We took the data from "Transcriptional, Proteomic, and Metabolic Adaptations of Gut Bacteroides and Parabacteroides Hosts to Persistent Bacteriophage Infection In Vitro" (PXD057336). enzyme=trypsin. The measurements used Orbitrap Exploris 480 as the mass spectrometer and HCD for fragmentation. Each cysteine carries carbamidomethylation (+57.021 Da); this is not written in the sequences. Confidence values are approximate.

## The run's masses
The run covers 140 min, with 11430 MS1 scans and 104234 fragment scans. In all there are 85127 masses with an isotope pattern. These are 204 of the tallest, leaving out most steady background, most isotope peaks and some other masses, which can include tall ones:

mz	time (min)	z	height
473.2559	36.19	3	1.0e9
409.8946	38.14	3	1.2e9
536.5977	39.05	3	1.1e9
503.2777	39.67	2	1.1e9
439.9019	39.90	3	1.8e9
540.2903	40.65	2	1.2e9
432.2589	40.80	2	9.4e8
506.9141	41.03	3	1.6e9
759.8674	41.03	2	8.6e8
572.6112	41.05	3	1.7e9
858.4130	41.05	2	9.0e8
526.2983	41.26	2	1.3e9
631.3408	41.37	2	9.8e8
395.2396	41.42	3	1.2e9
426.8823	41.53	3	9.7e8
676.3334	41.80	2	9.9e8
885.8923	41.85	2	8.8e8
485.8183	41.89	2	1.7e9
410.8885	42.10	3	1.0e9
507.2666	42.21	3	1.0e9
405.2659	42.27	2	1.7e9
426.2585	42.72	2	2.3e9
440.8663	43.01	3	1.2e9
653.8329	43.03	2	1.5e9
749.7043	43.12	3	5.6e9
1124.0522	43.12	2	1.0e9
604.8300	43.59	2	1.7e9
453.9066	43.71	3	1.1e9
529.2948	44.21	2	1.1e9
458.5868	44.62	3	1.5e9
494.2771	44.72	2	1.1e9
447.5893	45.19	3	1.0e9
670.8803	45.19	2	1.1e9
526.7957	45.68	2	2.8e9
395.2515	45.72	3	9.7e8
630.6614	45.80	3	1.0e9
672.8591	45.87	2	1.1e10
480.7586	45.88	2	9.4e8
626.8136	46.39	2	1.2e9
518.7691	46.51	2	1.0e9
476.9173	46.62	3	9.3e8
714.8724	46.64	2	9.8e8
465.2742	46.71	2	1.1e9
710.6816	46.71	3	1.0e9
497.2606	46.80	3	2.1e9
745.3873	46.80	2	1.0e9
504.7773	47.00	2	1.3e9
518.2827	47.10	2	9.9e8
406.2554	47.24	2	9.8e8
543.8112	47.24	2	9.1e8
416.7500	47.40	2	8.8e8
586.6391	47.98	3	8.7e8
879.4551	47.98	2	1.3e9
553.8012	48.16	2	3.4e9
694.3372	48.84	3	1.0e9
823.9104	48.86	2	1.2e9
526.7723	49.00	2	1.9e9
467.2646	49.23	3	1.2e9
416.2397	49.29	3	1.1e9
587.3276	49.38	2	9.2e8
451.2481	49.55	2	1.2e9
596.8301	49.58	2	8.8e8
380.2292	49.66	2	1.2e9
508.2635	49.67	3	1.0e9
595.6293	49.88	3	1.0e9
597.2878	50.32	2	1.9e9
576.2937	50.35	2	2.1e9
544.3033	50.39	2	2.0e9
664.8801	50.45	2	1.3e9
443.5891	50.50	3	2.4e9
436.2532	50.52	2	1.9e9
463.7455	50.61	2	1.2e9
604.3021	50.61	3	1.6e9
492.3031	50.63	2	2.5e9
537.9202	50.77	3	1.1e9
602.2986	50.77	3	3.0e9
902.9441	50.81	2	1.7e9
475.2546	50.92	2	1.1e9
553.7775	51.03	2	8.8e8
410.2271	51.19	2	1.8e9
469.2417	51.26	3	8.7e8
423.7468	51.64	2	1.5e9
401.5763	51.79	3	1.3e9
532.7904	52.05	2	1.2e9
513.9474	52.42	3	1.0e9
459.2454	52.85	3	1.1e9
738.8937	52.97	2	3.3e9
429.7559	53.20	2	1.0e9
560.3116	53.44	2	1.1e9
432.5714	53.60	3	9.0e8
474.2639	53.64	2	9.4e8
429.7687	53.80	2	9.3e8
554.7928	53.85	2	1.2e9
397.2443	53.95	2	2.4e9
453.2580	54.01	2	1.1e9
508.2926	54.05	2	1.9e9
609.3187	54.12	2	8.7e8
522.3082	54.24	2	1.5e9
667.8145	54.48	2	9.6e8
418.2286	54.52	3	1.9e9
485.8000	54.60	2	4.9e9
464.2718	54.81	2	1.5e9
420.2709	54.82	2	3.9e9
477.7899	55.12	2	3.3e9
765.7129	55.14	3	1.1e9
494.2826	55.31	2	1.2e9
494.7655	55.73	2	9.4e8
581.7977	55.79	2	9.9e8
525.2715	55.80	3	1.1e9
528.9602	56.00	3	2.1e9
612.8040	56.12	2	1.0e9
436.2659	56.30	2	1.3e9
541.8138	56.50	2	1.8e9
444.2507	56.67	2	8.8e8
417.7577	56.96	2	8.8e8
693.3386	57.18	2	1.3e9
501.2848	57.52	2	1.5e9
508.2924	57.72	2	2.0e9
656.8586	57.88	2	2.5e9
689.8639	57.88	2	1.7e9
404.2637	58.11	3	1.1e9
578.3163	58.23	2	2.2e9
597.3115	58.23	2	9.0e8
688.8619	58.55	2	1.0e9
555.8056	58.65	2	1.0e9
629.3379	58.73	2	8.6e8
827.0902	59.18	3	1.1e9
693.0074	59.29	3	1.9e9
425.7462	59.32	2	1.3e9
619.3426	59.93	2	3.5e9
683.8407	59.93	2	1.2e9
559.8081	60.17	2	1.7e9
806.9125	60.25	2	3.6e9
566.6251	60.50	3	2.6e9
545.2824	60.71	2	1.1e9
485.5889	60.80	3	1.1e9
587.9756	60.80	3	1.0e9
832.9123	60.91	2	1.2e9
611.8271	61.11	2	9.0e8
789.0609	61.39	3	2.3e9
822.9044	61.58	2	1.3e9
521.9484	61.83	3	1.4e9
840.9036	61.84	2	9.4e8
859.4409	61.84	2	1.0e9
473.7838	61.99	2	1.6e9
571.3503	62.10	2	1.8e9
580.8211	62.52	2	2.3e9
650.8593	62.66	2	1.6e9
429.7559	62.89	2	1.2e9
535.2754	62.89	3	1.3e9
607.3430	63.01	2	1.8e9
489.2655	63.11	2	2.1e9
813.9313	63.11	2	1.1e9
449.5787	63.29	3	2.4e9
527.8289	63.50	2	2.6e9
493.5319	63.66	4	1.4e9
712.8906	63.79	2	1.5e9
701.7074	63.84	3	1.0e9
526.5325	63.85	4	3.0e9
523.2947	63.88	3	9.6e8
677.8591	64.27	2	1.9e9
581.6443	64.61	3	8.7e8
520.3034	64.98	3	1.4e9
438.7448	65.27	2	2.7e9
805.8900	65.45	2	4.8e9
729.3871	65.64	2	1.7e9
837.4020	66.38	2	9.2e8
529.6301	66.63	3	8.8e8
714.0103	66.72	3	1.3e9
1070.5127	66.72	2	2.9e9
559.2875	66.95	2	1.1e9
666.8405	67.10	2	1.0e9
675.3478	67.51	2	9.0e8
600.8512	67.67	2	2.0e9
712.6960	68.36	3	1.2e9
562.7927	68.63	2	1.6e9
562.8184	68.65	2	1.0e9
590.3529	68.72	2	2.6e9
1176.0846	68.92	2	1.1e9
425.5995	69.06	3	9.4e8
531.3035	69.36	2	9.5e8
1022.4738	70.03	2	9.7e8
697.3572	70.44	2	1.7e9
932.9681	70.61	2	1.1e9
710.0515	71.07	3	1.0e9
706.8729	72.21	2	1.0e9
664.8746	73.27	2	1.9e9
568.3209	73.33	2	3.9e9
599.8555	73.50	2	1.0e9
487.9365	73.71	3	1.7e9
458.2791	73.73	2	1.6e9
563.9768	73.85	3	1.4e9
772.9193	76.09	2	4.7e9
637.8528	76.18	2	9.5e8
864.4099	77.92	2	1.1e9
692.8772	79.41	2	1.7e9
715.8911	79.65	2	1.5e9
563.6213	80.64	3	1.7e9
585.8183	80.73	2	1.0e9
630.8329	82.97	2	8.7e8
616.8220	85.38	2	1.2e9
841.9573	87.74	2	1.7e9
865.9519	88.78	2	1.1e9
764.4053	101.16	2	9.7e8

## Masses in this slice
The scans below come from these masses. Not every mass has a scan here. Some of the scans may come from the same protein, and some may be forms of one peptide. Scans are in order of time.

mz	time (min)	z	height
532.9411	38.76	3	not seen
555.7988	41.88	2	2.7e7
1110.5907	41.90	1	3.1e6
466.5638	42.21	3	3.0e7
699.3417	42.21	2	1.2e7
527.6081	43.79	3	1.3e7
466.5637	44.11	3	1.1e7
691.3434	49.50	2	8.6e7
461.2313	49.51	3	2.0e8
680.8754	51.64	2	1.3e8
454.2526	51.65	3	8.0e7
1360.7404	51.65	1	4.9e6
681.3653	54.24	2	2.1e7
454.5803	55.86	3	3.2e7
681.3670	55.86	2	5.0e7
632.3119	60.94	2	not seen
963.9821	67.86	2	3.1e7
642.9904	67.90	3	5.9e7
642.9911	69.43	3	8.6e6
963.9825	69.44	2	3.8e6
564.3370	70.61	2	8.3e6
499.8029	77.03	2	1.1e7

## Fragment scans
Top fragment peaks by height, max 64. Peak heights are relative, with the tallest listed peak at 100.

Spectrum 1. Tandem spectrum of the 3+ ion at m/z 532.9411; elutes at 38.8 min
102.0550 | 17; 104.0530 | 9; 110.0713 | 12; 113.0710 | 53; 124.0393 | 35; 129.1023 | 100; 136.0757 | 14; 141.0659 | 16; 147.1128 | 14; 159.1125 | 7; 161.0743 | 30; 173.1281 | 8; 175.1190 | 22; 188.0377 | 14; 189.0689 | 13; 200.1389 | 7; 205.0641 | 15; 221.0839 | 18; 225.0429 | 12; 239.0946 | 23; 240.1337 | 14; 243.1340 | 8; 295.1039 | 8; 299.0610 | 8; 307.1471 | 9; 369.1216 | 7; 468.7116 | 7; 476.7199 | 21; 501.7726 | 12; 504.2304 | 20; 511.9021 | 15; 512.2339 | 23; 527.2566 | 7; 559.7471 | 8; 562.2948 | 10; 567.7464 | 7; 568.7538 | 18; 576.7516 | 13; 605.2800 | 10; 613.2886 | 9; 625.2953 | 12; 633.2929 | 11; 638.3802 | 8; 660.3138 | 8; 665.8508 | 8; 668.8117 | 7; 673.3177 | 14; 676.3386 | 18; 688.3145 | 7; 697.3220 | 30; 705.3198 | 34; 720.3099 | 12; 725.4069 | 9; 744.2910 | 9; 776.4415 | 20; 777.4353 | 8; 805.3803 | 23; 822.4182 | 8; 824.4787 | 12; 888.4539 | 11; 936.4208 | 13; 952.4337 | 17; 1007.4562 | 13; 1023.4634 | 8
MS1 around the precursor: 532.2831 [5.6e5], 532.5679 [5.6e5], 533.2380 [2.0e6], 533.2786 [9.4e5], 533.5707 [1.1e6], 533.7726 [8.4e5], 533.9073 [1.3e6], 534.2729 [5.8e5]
Ranking:
* AKGVAFAPGANPM[Oxidation]HGR | 0.90
Source protein: Formate acetyltransferase (pflB, A0A412PH11, Bacteroides intestinalis)
Annotation:
* 104.05 = Imm-M
* 110.07 = Imm-H
* 175.12 = y1
* 200.14 = b2
* 240.13 = b3-NH3
* 307.15 = y5^2
* 476.72 = y9^2
* 512.23 = y10^2
* 527.26 = parent-NH3^3
* 613.29 = y5
* 725.41 = b8-NH3
* 952.43 = y9
* 1023.46 = y10
Another precursor seems to contribute: GM[Oxidation]GSLEAMENGSKDR [z=3] - b2 205.06, y5 562.29, y6 676.34, y7 805.38, y8 936.42, y9 1007.46

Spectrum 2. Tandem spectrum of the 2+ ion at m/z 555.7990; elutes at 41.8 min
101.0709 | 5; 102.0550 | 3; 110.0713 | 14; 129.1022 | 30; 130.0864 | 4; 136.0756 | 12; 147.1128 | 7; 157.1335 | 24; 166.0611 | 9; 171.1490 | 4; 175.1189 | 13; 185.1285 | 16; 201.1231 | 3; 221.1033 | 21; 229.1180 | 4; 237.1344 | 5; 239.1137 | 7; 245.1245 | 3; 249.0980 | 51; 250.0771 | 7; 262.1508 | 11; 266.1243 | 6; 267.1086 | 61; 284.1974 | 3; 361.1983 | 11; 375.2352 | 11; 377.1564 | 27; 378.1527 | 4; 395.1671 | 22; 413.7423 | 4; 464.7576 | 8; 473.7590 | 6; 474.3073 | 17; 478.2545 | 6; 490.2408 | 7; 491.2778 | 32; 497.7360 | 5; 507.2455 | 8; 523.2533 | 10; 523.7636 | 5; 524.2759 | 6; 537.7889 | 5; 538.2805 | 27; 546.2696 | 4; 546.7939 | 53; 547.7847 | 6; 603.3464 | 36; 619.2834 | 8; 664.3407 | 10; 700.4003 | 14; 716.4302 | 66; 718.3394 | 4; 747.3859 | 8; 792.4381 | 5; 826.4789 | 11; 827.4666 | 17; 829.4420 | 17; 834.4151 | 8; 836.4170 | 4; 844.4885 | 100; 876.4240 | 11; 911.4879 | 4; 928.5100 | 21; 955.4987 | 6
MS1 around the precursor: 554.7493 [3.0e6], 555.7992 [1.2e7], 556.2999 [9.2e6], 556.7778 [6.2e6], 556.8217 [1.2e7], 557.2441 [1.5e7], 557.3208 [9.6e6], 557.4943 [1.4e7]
Ranking:
* EHQLEVISR | 0.99
Source protein: Formate acetyltransferase (pflB, A0A412PH11, Bacteroides intestinalis)
Annotation:
* 101.07 = Imm-Q
* 102.06 = a1
* 110.07 = Imm-H
* 175.12 = y1
* 201.12 = internal IS
* 229.12 = internal EV
* 239.11 = a2
* 245.12 = y2-NH3
* 249.10 = b2-H2O
* 262.15 = y2
* 266.12 = internal HQ
* 267.11 = b2
* 375.24 = y3
* 377.16 = b3-H2O
* 395.17 = b3
* 413.74 = y7-H2O^2
* 474.31 = y4
* 490.24 = b4-H2O
* 491.28 = y8^2
* 546.79 = parent-H2O^2
* 603.35 = y5
* 619.28 = b5-H2O
* 716.43 = y6
* 826.48 = y7-H2O
* 827.47 = y7-NH3
* 844.49 = y7

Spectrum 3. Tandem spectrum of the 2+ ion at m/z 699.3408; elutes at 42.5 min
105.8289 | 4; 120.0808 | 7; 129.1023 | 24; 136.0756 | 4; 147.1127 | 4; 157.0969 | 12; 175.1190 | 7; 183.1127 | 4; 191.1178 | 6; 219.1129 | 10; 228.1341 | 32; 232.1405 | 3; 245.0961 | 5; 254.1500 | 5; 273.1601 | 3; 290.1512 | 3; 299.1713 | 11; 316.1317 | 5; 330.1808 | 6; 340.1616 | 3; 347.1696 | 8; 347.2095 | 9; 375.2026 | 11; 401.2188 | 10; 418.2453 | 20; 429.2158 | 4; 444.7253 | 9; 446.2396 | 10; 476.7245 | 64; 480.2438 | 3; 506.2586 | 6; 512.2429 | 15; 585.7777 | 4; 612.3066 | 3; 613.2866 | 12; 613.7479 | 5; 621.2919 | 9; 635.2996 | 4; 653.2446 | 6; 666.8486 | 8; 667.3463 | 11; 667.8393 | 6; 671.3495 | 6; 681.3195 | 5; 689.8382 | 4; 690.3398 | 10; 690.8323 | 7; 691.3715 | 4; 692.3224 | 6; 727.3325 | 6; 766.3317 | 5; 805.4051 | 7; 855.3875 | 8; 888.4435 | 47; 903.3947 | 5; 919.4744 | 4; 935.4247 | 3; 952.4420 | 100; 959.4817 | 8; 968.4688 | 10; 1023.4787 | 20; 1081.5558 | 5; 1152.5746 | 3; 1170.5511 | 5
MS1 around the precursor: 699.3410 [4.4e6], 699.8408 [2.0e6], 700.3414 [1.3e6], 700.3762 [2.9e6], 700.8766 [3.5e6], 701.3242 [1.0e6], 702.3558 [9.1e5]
Relative to scan 1, the neutral mass is about 199.13 Da lighter. Shared peaks include that scan's y1, y5, y9, y9^2, y10 and y10^2.
Ranking:
* GVAFAPGANPM[Oxidation]HGR | 0.99
Source protein: Formate acetyltransferase (pflB, A0A412PH11, Bacteroides intestinalis)
Annotation:
* 120.08 = Imm-F
* 129.10 = a2
* 157.10 = b2
* 175.12 = y1
* 191.12 = internal AF-CO
* 219.11 = internal AF
* 228.13 = b3
* 232.14 = y2
* 290.15 = internal AFA
* 340.16 = internal PGAN
* 347.21 = a4
* 375.20 = b4
* 418.25 = a5
* 444.73 = y9-CH4SO^2
* 446.24 = b5
* 476.72 = y9^2
* 480.24 = y10-CH4SO^2
* 512.24 = y10^2
* 585.78 = y11^2
* 613.29 = y5
* 621.29 = y12^2
* 667.35 = parent-CH4SO^2
* 671.35 = b8
* 690.34 = parent-H2O^2
* 690.83 = parent-NH3^2
* 727.33 = y6
* 855.39 = y8
* 888.44 = y9-CH4SO
* 952.44 = y9
* 959.48 = y10-CH4SO
* 1023.48 = y10
* 1170.55 = y11
Another precursor seems to contribute: M[Oxidation]PALYIADGHHR [z=2] - b2 245.10, b3 316.13, b4 429.22, y4 506.26, y6 692.32, y7 805.41, y8 968.47, y9 1081.56

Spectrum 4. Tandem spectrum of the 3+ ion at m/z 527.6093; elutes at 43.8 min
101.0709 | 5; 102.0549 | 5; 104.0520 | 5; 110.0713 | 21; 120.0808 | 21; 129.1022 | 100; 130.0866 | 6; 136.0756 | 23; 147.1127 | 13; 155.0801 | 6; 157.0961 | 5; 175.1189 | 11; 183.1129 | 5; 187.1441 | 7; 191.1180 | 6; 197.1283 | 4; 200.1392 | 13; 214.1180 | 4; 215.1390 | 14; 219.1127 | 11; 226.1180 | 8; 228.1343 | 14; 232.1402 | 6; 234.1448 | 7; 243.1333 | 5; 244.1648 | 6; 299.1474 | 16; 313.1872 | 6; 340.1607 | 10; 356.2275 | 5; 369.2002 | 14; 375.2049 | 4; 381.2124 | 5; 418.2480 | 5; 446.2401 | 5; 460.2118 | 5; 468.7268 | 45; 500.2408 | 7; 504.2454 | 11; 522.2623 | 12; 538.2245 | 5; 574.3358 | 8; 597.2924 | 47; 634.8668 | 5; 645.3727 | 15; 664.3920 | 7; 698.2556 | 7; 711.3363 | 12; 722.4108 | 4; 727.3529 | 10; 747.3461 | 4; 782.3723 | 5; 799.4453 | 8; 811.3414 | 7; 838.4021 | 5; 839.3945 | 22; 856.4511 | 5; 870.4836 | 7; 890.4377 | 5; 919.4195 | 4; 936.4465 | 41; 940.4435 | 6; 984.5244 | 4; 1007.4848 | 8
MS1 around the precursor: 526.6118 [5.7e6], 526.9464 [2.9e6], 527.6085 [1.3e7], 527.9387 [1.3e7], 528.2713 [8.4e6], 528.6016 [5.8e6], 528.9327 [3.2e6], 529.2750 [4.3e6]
Relative to scan 1, the neutral mass is about 16.00 Da lighter. Recurring here: that scan's b2 and y1. Shifted by that mass, divided by the ion's charge: scan 1's y5 to 597.29, y5^2 to 299.15, y9 to 936.45, y9^2 to 468.73, y10 to 1007.48.
Ranking:
* AKGVAFAPGANPMHGR | 0.99
Source protein: Formate acetyltransferase (pflB, A0A412PH11, Bacteroides intestinalis)
Annotation:
* 104.05 = Imm-M
* 110.07 = Imm-H
* 120.08 = b3-H2O^2
* 129.10 = internal GV-CO
* 155.08 = internal PG
* 157.10 = internal GV
* 175.12 = y1
* 183.11 = b2-NH3
* 191.12 = internal AF-CO
* 200.14 = b2
* 219.11 = internal AF
* 226.12 = internal APG
* 228.13 = internal GVA
* 232.14 = y2
* 299.15 = y5^2
* 340.16 = internal PGAN
* 356.23 = b4
* 369.20 = y3
* 375.20 = internal GVAF
* 460.21 = y9-NH3^2
* 468.73 = y9^2
* 500.24 = y4
* 504.25 = y10^2
* 574.34 = b6
* 597.29 = y5
* 645.37 = b7
* 711.34 = y6
* 782.37 = y7
* 799.45 = b9
* 839.39 = y8
* 870.48 = b10
* 919.42 = y9-NH3
* 936.45 = y9
* 984.52 = b11
* 1007.48 = y10

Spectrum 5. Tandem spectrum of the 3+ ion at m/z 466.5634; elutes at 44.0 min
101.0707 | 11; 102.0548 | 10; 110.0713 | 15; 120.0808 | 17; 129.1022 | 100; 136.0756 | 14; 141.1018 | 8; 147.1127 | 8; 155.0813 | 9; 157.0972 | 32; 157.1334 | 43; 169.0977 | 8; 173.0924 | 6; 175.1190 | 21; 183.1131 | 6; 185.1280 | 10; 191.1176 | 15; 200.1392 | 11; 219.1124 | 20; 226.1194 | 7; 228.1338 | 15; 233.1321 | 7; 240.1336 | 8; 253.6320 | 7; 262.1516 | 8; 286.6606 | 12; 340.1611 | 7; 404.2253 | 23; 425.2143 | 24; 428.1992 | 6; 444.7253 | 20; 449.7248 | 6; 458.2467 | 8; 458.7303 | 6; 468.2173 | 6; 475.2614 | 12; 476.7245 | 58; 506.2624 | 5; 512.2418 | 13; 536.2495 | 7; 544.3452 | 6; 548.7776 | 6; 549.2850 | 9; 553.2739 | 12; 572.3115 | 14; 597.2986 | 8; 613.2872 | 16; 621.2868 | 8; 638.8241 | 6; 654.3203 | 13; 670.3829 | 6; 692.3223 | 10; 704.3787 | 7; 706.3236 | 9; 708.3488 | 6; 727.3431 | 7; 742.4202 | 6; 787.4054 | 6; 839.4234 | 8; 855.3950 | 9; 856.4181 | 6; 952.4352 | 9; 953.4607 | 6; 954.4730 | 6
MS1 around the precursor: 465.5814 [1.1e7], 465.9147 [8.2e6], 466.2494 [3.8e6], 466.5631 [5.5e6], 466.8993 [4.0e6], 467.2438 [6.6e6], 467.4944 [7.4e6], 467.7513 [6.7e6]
The same neutral mass as scan 3, in a different charge state, but 2 min later. Shared peaks include scan 3's b3, y1, y5, y8, y9, y9^2, y10^2 and y12^2.
Ranking:
* GVAFAPGANPM[Oxidation]HGR | 0.99
Source protein: Formate acetyltransferase (pflB, A0A412PH11, Bacteroides intestinalis)
Annotation:
* 110.07 = Imm-H
* 120.08 = Imm-F
* 129.10 = a2
* 141.10 = internal AP-CO
* 155.08 = internal PG
* 157.10 = b2
* 169.10 = internal AP
* 175.12 = y1
* 191.12 = internal AF-CO
* 200.14 = a3
* 219.11 = internal AF
* 226.12 = internal APG
* 228.13 = b3
* 340.16 = internal PGAN
* 428.20 = y8^2
* 444.73 = y9-CH4SO^2
* 468.22 = y9-NH3^2
* 476.72 = y9^2
* 512.24 = y10^2
* 549.29 = y5-CH4SO
* 613.29 = y5
* 621.29 = y12^2
* 855.40 = y8
* 952.44 = y9

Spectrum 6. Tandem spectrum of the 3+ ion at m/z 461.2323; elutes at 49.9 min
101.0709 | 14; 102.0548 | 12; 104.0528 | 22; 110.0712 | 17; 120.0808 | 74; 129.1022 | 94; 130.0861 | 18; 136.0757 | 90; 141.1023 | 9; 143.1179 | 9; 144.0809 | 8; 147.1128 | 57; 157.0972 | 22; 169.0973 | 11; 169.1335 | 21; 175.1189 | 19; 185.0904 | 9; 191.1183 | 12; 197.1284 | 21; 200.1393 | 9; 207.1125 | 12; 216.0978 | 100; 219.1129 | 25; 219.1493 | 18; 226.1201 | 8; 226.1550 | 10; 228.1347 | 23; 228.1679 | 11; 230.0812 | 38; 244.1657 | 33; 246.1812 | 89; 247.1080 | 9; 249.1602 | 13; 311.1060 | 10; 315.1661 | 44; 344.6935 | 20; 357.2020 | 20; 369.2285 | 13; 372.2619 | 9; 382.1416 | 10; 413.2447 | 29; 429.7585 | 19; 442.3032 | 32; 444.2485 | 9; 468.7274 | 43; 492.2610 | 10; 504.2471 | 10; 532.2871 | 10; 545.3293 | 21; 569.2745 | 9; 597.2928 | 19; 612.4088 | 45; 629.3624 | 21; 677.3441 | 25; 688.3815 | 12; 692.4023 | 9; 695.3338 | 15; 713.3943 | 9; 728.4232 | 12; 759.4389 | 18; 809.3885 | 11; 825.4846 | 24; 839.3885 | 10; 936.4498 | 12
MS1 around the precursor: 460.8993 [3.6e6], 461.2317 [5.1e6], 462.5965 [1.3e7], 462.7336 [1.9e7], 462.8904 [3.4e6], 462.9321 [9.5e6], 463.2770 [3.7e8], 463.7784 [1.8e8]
Compared with scan 3, this peptide measures about 15.99 Da lighter. Recurring here: that scan's b2, b3 and y1. Shifted by that mass, divided by the ion's charge: scan 3's y5 to 597.29, y8 to 839.39, y9 to 936.45, y9^2 to 468.73, y10^2 to 504.25.
Ranking:
* GVAFAPGANPMHGR | 0.99
Source protein: Formate acetyltransferase (pflB, A0A412PH11, Bacteroides intestinalis)
Annotation:
* 104.05 = Imm-M
* 110.07 = Imm-H
* 120.08 = Imm-F
* 129.10 = a2
* 157.10 = b2
* 175.12 = y1
* 200.14 = a3
* 226.12 = internal APG
* 228.13 = b3
* 468.73 = y9^2
* 504.25 = y10^2
* 597.29 = y5
* 839.39 = y8
* 936.45 = y9
Another precursor seems to contribute: YM[Oxidation]AVPVVK [z=2] - y1 147.11, y2 246.18, b2 311.11, b3 382.14, y4 442.30, y6 612.41, y7 759.44

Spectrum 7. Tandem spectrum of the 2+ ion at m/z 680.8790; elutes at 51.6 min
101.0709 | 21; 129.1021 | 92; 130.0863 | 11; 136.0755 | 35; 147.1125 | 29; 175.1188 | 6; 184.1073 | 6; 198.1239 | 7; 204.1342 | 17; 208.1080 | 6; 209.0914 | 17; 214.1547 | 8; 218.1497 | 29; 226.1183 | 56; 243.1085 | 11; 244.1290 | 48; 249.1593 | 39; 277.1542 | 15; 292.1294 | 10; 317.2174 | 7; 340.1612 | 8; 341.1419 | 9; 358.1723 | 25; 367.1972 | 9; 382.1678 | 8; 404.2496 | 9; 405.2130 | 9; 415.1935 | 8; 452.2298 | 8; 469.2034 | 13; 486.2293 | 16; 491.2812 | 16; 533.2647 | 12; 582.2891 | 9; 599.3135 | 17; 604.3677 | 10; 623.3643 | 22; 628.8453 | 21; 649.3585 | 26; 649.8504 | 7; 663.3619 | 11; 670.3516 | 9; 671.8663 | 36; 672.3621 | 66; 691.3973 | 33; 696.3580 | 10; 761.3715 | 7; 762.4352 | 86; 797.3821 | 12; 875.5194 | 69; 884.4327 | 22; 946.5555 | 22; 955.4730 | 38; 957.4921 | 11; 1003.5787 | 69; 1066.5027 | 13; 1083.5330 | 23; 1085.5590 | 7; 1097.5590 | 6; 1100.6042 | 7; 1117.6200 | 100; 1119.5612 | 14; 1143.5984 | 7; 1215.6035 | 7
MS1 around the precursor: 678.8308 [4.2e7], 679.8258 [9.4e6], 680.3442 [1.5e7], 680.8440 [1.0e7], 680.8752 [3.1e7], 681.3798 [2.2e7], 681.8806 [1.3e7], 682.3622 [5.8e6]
Ranking:
* DKNGAIASLSSVAK | 0.90
Source protein: Formate acetyltransferase (pflB, A0A412PH11, Bacteroides intestinalis)
Annotation:
* 129.10 = y1-H2O
* 130.09 = y1-NH3
* 147.11 = y1
* 218.15 = y2
* 226.12 = b2-H2O
* 243.11 = internal NGA
* 244.13 = b2
* 317.22 = y3
* 340.16 = b3-H2O
* 341.14 = b3-NH3
* 358.17 = b3
* 404.25 = y4
* 415.19 = b4
* 469.20 = b5-NH3
* 486.23 = b5
* 491.28 = y5
* 582.29 = b6-NH3
* 599.31 = b6
* 604.37 = y6
* 623.36 = y13^2
* 670.35 = b7
* 671.87 = parent-H2O^2
* 672.36 = parent-NH3^2
* 691.40 = y7
* 762.44 = y8
* 875.52 = y9
* 946.56 = y10
* 957.49 = b10
* 1003.58 = y11
* 1117.62 = y12
* 1143.60 = b12
Another precursor seems to contribute: IYQASTSELYGK [z=2] - y2 204.13, b2 277.15, y3 367.20, b3 405.21, y6 696.36, y8 884.43, y9 955.47, y10 1083.53

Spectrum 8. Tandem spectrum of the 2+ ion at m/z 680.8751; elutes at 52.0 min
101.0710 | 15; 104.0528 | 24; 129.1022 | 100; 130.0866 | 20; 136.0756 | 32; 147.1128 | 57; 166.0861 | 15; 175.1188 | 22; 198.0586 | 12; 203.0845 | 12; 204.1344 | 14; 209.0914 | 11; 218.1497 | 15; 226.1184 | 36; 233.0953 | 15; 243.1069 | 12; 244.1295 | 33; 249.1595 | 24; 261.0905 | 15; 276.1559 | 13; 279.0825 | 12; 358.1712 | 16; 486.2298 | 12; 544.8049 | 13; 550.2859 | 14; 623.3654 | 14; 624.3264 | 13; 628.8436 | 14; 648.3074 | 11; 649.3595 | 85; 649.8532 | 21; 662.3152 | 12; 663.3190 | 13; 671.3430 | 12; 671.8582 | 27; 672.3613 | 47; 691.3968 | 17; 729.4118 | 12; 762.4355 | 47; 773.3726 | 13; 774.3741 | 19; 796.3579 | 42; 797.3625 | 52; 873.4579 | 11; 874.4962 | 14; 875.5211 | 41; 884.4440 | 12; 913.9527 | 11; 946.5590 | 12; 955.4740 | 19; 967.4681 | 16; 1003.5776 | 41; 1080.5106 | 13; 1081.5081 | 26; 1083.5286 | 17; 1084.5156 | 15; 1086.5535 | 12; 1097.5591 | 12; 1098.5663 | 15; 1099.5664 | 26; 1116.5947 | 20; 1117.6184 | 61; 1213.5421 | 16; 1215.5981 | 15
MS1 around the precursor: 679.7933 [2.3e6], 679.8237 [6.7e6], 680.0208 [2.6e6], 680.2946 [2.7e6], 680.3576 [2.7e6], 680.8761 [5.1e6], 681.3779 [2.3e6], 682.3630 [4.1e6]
Same precursor as scan 7 and at about the same time. The peaks in common include that scan's y2, y7, y8, y9, y10, y11, y12 and y13^2.
Ranking:
* DKNGAIASLSSVAK | 0.99
Source protein: Formate acetyltransferase (pflB, A0A412PH11, Bacteroides intestinalis)
Annotation:
* 129.10 = y1-H2O
* 130.09 = y1-NH3
* 147.11 = y1
* 218.15 = y2
* 226.12 = b2-H2O
* 243.11 = internal NGA
* 244.13 = b2
* 358.17 = b3
* 486.23 = b5
* 623.37 = y13^2
* 672.36 = parent-NH3^2
* 691.40 = y7
* 762.44 = y8
* 875.52 = y9
* 946.56 = y10
* 1003.58 = y11
* 1117.62 = y12

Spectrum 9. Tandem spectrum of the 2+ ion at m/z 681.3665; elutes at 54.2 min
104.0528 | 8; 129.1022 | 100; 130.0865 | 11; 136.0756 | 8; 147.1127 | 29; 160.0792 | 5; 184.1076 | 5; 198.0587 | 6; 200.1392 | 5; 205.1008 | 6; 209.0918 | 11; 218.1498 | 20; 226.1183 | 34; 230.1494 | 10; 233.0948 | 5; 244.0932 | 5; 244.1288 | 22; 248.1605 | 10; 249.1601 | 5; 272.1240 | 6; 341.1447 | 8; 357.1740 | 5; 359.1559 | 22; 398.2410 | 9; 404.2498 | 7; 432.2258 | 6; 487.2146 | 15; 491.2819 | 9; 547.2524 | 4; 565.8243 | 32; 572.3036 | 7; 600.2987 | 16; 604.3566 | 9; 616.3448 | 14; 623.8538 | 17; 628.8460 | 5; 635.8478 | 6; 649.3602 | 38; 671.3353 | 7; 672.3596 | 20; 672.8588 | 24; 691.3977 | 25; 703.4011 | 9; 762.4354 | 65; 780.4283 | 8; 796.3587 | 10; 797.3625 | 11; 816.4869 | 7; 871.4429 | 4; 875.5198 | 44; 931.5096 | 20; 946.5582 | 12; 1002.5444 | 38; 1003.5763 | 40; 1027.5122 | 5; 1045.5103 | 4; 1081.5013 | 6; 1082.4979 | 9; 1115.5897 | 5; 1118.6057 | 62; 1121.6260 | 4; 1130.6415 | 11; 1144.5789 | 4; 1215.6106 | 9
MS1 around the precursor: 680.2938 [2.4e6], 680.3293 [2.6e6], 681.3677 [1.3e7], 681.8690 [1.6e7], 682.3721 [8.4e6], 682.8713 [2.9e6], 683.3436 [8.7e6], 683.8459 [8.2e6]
Against scan 7, the neutral mass is about 0.97 Da heavier. Shared peaks include that scan's y2, y4, y5, y7, y8, y9, y10 and y11. Shifted by that mass: scan 7's b3 to 359.16, b5 to 487.21, b6 to 600.30, b7 to 671.34, b12 to 1144.58.
Ranking:
* DKN[Deamidated]GAIASLSSVAK | 0.99
Source protein: Formate acetyltransferase (pflB, A0A412PH11, Bacteroides intestinalis)
Annotation:
* 129.10 = y1-H2O
* 130.09 = y1-NH3
* 147.11 = y1
* 200.14 = y2-H2O
* 218.15 = y2
* 226.12 = b2-H2O
* 244.09 = internal N[Deamidated]GA
* 244.13 = b2
* 341.14 = b3-H2O
* 357.17 = internal N[Deamidated]GAI
* 359.16 = b3
* 404.25 = y4
* 487.21 = b5
* 491.28 = y5
* 572.30 = a6
* 600.30 = b6
* 623.85 = y13^2
* 671.34 = b7
* 672.36 = parent-H2O^2
* 672.86 = parent-NH3^2
* 691.40 = y7
* 762.44 = y8
* 871.44 = b9
* 875.52 = y9
* 946.56 = y10
* 1003.58 = y11
* 1027.51 = b11-H2O
* 1045.51 = b11
* 1118.61 = y12
* 1144.58 = b12
* 1215.61 = b13

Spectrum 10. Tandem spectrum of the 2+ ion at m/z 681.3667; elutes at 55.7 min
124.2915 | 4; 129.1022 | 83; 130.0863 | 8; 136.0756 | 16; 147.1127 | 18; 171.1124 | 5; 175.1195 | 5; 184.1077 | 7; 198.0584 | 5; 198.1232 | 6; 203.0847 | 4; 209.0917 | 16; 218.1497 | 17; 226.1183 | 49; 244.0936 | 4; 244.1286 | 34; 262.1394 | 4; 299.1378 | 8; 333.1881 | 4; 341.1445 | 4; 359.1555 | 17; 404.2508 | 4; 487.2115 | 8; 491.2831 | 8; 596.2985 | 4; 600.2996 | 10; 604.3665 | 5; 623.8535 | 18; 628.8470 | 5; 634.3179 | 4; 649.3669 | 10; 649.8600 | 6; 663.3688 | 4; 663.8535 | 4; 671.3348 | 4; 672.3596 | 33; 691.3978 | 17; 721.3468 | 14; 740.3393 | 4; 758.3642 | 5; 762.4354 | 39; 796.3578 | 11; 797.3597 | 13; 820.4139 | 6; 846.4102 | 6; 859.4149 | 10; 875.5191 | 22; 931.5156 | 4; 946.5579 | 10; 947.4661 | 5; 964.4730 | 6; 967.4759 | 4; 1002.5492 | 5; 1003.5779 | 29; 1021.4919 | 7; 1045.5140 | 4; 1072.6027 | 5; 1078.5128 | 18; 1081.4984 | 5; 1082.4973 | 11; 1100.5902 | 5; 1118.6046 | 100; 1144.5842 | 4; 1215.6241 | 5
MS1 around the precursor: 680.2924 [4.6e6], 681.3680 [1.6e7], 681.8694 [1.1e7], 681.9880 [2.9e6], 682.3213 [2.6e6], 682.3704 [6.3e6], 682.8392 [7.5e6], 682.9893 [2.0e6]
Same precursor as scan 9, but 2 min later. The peaks in common include that scan's y5, y7, y8, y9, y10, y11, y12 and y13^2.
Ranking:
* DKN[Deamidated]GAIASLSSVAK | 0.99
Source protein: Formate acetyltransferase (pflB, A0A412PH11, Bacteroides intestinalis)
Annotation:
* 129.10 = y1-H2O
* 130.09 = y1-NH3
* 147.11 = y1
* 171.11 = internal VA
* 218.15 = y2
* 226.12 = b2-H2O
* 244.09 = internal N[Deamidated]GA
* 244.13 = b2
* 341.14 = b3-H2O
* 359.16 = b3
* 404.25 = y4
* 487.21 = b5
* 491.28 = y5
* 600.30 = b6
* 604.37 = y6
* 623.85 = y13^2
* 671.33 = b7
* 672.36 = parent-H2O^2
* 691.40 = y7
* 758.36 = b8
* 762.44 = y8
* 875.52 = y9
* 946.56 = y10
* 1003.58 = y11
* 1045.51 = b11
* 1100.59 = y12-H2O
* 1118.60 = y12
* 1144.58 = b12
* 1215.62 = b13

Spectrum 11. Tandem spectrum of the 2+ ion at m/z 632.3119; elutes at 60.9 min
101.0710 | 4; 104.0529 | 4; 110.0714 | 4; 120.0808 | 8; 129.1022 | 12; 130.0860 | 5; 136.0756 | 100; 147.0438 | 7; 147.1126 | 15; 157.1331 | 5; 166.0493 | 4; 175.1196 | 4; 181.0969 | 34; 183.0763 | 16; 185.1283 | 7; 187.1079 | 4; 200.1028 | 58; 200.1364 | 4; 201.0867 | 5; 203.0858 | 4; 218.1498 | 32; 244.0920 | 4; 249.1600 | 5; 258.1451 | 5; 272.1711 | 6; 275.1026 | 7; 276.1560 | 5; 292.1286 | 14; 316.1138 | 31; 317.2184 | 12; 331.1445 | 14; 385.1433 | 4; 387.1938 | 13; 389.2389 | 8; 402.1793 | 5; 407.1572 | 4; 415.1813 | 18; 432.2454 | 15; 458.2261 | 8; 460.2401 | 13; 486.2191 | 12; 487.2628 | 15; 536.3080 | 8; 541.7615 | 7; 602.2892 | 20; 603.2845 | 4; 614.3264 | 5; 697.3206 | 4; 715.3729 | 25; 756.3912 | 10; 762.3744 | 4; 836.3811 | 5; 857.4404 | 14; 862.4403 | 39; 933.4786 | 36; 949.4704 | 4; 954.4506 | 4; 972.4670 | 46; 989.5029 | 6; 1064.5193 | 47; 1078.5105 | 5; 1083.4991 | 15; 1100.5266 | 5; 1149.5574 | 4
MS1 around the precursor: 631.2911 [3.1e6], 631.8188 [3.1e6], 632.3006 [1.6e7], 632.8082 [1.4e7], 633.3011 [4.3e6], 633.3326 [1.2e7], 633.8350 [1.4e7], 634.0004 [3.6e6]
Ranking:
* AQMAFIDTNPR | 0.99
Source protein: Formate acetyltransferase (pflB, A0A412PH11, Bacteroides intestinalis)
Annotation:
* 101.07 = Imm-Q
* 104.05 = Imm-M
* 120.08 = Imm-F
* 175.12 = y1
* 183.08 = b2-NH3
* 200.10 = b2
* 272.17 = y2
* 331.14 = b3
* 402.18 = b4
* 487.26 = y4
* 602.29 = y5
* 715.37 = y6
* 862.44 = y7
* 933.48 = y8
* 1064.52 = y9
Another precursor seems to contribute: YQDTGYFLEK [z=2] - y1 147.11, y2 276.16, b2 292.13, y3 389.24, b3 407.16, y4 536.31, y6 756.39, y7 857.44, y8 972.47, y9 1100.53

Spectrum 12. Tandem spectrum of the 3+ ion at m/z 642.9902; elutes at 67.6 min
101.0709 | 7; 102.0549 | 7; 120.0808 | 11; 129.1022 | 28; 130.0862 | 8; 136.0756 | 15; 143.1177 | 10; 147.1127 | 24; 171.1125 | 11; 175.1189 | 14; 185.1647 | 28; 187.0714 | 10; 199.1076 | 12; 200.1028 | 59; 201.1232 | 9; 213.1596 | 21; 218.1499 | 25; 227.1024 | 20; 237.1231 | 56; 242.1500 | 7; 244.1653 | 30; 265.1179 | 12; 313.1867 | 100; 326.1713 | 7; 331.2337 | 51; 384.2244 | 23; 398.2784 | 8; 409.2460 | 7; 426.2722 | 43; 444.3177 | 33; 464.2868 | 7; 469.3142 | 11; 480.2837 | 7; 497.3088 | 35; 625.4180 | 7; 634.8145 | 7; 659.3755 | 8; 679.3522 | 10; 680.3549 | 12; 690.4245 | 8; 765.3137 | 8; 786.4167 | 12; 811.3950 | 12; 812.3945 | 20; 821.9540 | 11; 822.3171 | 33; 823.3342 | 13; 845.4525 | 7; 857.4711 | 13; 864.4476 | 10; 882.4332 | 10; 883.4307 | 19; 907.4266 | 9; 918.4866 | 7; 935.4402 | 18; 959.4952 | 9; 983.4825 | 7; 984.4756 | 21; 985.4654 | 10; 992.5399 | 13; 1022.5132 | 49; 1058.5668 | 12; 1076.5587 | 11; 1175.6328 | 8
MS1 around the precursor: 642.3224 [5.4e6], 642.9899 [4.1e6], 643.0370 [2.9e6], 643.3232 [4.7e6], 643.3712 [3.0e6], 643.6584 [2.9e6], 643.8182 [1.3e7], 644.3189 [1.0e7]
Ranking:
* YRDSQDGISNTFSIVPK | 0.90
Source protein: Formate acetyltransferase (pflB, A0A412PH11, Bacteroides intestinalis)
Annotation:
* 101.07 = Imm-Q
* 120.08 = Imm-F
* 129.10 = y1-H2O
* 130.09 = y1-NH3
* 136.08 = Imm-Y
* 147.11 = y1
* 244.17 = y2
* 690.42 = y6
* 765.31 = b6
* 992.54 = y9

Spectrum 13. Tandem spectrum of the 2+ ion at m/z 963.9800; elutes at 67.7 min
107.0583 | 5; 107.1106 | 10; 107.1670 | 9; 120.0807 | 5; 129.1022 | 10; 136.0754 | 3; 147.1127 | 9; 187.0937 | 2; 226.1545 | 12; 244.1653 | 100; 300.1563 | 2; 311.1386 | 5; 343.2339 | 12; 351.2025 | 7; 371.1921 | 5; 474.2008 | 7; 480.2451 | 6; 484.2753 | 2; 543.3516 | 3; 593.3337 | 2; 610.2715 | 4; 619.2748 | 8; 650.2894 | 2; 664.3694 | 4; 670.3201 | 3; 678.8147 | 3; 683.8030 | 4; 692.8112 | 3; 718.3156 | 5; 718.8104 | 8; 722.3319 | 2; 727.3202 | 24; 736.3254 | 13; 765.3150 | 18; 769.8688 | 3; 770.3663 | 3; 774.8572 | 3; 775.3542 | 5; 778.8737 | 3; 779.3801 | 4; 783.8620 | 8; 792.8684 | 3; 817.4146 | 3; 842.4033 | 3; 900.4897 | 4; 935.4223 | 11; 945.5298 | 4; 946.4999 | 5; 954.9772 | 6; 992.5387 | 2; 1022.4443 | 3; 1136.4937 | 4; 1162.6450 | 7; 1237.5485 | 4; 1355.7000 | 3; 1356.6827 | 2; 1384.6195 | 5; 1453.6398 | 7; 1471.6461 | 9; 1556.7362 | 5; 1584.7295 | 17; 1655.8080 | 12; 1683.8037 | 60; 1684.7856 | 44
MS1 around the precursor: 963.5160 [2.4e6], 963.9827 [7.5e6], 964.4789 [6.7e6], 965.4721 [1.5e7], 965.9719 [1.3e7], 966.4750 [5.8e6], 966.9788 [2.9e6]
The same neutral mass as scan 12, at another charge and at about the same time. Recurring here: scan 12's b6, y1, y2 and y9.
Ranking:
* YRDSQDGISNTFSIVPK | 0.99
Source protein: Formate acetyltransferase (pflB, A0A412PH11, Bacteroides intestinalis)
Annotation:
* 120.08 = Imm-F
* 129.10 = y1-H2O
* 136.08 = Imm-Y
* 147.11 = y1
* 226.15 = y2-H2O
* 244.17 = y2
* 343.23 = y3
* 543.35 = y5
* 610.27 = b11-H2O^2
* 619.27 = b11^2
* 650.29 = b5
* 683.80 = b12-H2O^2
* 692.81 = b12^2
* 727.32 = b13-H2O^2
* 736.33 = b13^2
* 765.32 = b6
* 783.86 = b14-H2O^2
* 792.87 = b14^2
* 842.40 = b15^2
* 935.42 = b8
* 954.98 = parent-H2O^2
* 992.54 = y9
* 1022.44 = b9
* 1136.49 = b10
* 1162.65 = y11
* 1237.55 = b11
* 1384.62 = b12
* 1453.64 = b13-H2O
* 1471.65 = b13
* 1556.74 = a14
* 1584.73 = b14
* 1655.81 = a15
* 1683.80 = b15

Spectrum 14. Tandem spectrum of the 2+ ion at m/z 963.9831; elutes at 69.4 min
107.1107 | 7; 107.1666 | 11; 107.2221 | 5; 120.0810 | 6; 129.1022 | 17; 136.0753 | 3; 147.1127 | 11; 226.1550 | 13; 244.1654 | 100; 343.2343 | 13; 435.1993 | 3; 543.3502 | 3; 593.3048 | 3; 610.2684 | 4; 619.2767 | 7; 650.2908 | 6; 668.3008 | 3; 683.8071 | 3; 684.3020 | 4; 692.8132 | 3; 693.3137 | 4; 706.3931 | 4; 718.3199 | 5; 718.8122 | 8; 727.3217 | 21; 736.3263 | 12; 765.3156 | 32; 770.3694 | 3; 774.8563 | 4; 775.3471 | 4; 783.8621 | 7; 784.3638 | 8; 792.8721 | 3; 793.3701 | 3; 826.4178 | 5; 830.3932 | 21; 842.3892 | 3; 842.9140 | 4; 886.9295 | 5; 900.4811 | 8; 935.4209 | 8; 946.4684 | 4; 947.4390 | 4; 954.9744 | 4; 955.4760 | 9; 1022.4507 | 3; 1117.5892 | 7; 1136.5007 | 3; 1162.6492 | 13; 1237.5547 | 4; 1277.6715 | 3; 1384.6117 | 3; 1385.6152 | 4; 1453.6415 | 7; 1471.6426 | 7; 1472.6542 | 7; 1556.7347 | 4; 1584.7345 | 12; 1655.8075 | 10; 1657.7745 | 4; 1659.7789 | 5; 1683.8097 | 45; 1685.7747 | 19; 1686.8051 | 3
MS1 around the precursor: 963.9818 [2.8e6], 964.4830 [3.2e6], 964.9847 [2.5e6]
The same neutral mass as scan 12, in a different charge state, but 2 min later. The peaks in common include scan 12's b6, y1 and y2.
Ranking:
* YRDSQDGISNTFSIVPK | 0.99
Source protein: Formate acetyltransferase (pflB, A0A412PH11, Bacteroides intestinalis)
Annotation:
* 120.08 = Imm-F
* 129.10 = y1-H2O
* 136.08 = Imm-Y
* 147.11 = y1
* 226.16 = y2-H2O
* 244.17 = y2
* 343.23 = y3
* 435.20 = b3
* 543.35 = y5
* 610.27 = b11-H2O^2
* 619.28 = b11^2
* 650.29 = b5
* 683.81 = b12-H2O^2
* 684.30 = b12-NH3^2
* 692.81 = b12^2
* 693.31 = b12^2+i
* 727.32 = b13-H2O^2
* 736.33 = b13^2
* 765.32 = b6
* 783.86 = b14-H2O^2
* 784.36 = b14-NH3^2
* 792.87 = b14^2
* 793.37 = b14^2+i
* 935.42 = b8
* 954.97 = parent-H2O^2
* 955.48 = parent-NH3^2
* 1022.45 = b9
* 1136.50 = b10
* 1162.65 = y11
* 1237.55 = b11
* 1277.67 = y12
* 1384.61 = b12
* 1385.62 = b12+i
* 1453.64 = b13-H2O
* 1471.64 = b13
* 1472.65 = b13+i
* 1556.73 = a14
* 1584.73 = b14
* 1655.81 = a15
* 1683.81 = b15

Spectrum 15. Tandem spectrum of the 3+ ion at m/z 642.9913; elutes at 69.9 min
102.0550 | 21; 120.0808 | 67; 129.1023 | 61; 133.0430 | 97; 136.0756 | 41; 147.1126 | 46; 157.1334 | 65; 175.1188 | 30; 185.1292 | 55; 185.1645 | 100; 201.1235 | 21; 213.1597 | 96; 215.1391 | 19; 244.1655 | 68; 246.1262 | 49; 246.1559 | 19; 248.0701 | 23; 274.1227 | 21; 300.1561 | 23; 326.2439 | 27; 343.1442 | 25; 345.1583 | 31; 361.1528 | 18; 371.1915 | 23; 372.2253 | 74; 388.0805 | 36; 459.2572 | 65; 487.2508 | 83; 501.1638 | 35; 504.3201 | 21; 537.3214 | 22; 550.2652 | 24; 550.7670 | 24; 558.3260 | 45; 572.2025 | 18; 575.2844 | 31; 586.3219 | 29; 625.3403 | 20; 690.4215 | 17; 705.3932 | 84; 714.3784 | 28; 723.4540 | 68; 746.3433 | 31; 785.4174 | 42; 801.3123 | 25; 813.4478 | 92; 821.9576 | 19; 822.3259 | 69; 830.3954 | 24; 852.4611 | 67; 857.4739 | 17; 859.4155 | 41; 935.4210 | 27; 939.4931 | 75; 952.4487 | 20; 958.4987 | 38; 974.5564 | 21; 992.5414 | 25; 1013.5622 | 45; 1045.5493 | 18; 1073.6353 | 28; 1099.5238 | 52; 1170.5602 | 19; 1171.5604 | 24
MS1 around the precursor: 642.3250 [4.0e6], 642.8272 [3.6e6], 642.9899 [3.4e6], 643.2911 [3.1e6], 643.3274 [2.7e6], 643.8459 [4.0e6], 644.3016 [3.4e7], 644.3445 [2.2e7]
The same neutral mass as scan 14, in a different charge state. The peaks in common include scan 14's b8, y1 and y2.
Ranking:
* YRDSQDGISNTFSIVPK | 0.90
Source protein: Formate acetyltransferase (pflB, A0A412PH11, Bacteroides intestinalis)
Annotation:
* 120.08 = Imm-F
* 129.10 = y1-H2O
* 136.08 = Imm-Y
* 147.11 = y1
* 244.17 = y2
* 690.42 = y6
* 935.42 = b8
* 992.54 = y9
Another precursor seems to contribute: LACSFFVSPGAK [z=2] - b2 185.13, b3 345.16, y4 372.23, y5 459.26, y6 558.33, y7 705.39, y8 852.46, y9 939.49, y10 1099.52, y11 1170.56

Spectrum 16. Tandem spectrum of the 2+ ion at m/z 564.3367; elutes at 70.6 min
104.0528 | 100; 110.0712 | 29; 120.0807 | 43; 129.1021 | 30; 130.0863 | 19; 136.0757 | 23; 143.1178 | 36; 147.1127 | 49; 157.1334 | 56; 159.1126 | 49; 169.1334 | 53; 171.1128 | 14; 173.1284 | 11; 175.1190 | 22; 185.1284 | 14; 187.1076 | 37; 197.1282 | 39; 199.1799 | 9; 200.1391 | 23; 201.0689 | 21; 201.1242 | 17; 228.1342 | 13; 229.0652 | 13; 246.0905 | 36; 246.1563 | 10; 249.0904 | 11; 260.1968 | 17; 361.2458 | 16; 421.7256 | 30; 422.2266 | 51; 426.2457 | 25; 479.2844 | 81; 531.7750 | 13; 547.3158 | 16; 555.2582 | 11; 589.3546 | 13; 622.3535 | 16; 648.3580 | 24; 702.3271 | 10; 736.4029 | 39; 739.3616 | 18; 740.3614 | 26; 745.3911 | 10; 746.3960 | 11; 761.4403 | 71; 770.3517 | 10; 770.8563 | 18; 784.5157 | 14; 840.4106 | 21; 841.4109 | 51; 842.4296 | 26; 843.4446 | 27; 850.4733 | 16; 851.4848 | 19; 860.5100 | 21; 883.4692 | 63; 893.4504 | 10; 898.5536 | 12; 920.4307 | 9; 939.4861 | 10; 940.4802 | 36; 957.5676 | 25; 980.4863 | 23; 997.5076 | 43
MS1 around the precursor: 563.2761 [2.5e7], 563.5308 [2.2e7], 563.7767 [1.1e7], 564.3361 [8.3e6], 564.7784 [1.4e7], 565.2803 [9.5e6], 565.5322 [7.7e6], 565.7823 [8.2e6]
Ranking:
* GIPVLTGETLK | 0.99
Source protein: Formate acetyltransferase (pflB, A0A412PH11, Bacteroides intestinalis)
Annotation:
* 129.10 = y1-H2O
* 130.09 = y1-NH3
* 143.12 = a2
* 147.11 = y1
* 171.11 = b2
* 260.20 = y2
* 361.25 = y3
* 479.28 = y9^2
* 648.36 = y6
* 761.44 = y7
* 850.47 = b9-H2O
* 860.51 = y8
* 957.57 = y9
Another precursor seems to contribute: MNFNNFTIK [z=2] - b2 246.09, y5 622.35, y6 736.40, y7 883.47, y8 997.51

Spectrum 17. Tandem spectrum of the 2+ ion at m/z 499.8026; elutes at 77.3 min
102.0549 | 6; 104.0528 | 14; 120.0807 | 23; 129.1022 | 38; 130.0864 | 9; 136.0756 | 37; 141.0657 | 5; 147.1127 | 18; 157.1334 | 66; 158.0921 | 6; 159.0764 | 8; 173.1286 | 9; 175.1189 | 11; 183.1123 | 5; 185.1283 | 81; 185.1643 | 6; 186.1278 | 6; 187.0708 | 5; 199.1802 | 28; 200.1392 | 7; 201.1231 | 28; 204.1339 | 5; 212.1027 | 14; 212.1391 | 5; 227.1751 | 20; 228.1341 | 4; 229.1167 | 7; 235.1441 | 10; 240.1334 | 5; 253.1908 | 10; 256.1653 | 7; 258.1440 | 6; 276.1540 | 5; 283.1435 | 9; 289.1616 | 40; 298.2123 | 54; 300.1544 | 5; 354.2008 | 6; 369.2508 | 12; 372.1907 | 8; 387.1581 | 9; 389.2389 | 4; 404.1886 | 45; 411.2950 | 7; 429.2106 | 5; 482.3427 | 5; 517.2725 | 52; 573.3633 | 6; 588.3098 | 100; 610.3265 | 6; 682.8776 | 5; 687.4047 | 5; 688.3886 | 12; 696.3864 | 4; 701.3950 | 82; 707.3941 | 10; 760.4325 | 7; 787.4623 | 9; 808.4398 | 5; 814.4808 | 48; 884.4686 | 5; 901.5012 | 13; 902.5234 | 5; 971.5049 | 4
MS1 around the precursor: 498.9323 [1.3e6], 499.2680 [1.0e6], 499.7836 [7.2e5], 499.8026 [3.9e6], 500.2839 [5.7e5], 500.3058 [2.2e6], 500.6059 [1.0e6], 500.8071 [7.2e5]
Ranking:
* ALLLAIN[Deamidated]GGR | 0.99
Source protein: Formate acetyltransferase (pflB, A0A412PH11, Bacteroides intestinalis)
Annotation:
* 157.13 = a2
* 158.09 = y1-NH3
* 175.12 = y1
* 185.13 = b2
* 199.18 = internal LL-CO
* 201.12 = internal IN[Deamidated]-CO
* 227.18 = internal LL
* 229.12 = internal IN[Deamidated]
* 289.16 = y3
* 298.21 = b3
* 300.15 = internal AIN[Deamidated]
* 387.16 = y4-NH3
* 404.19 = y4
* 411.30 = b4
* 517.27 = y5
* 588.31 = y6
* 701.40 = y7
* 814.48 = y8

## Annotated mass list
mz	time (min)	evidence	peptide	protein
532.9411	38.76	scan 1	AKGVAFAPGANPM[Oxidation]HGR	pflB
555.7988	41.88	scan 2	EHQLEVISR	pflB
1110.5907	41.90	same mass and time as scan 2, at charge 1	EHQLEVISR	pflB
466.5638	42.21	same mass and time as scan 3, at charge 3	GVAFAPGANPM[Oxidation]HGR	pflB
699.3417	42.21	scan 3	GVAFAPGANPM[Oxidation]HGR	pflB
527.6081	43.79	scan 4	AKGVAFAPGANPMHGR	pflB
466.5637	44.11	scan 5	GVAFAPGANPM[Oxidation]HGR	pflB
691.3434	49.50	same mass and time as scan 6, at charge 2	GVAFAPGANPMHGR	pflB
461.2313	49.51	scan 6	GVAFAPGANPMHGR	pflB
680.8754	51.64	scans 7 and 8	DKNGAIASLSSVAK	pflB
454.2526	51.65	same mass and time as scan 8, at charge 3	DKNGAIASLSSVAK	pflB
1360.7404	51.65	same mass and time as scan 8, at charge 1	DKNGAIASLSSVAK	pflB
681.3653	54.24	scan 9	DKN[Deamidated]GAIASLSSVAK	pflB
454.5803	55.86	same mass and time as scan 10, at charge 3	DKN[Deamidated]GAIASLSSVAK	pflB
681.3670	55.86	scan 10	DKN[Deamidated]GAIASLSSVAK	pflB
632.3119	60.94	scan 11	AQMAFIDTNPR	pflB
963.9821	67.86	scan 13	YRDSQDGISNTFSIVPK	pflB
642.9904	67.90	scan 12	YRDSQDGISNTFSIVPK	pflB
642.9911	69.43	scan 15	YRDSQDGISNTFSIVPK	pflB
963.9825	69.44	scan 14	YRDSQDGISNTFSIVPK	pflB
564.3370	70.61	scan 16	GIPVLTGETLK	pflB
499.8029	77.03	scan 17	ALLLAIN[Deamidated]GGR	pflB

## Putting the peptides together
- Scans 1, 2, 3, 4, 5, 6, 7, 8, 9, 10, 11, 12, 13, 14, 15, 16 and 17: 8 peptides of Formate acetyltransferase (pflB, A0A412PH11, Bacteroides intestinalis). These scans cover residues 429-438, 449-459, 497-507, 612-641, 644-660 and 728-736 of its 742 residues.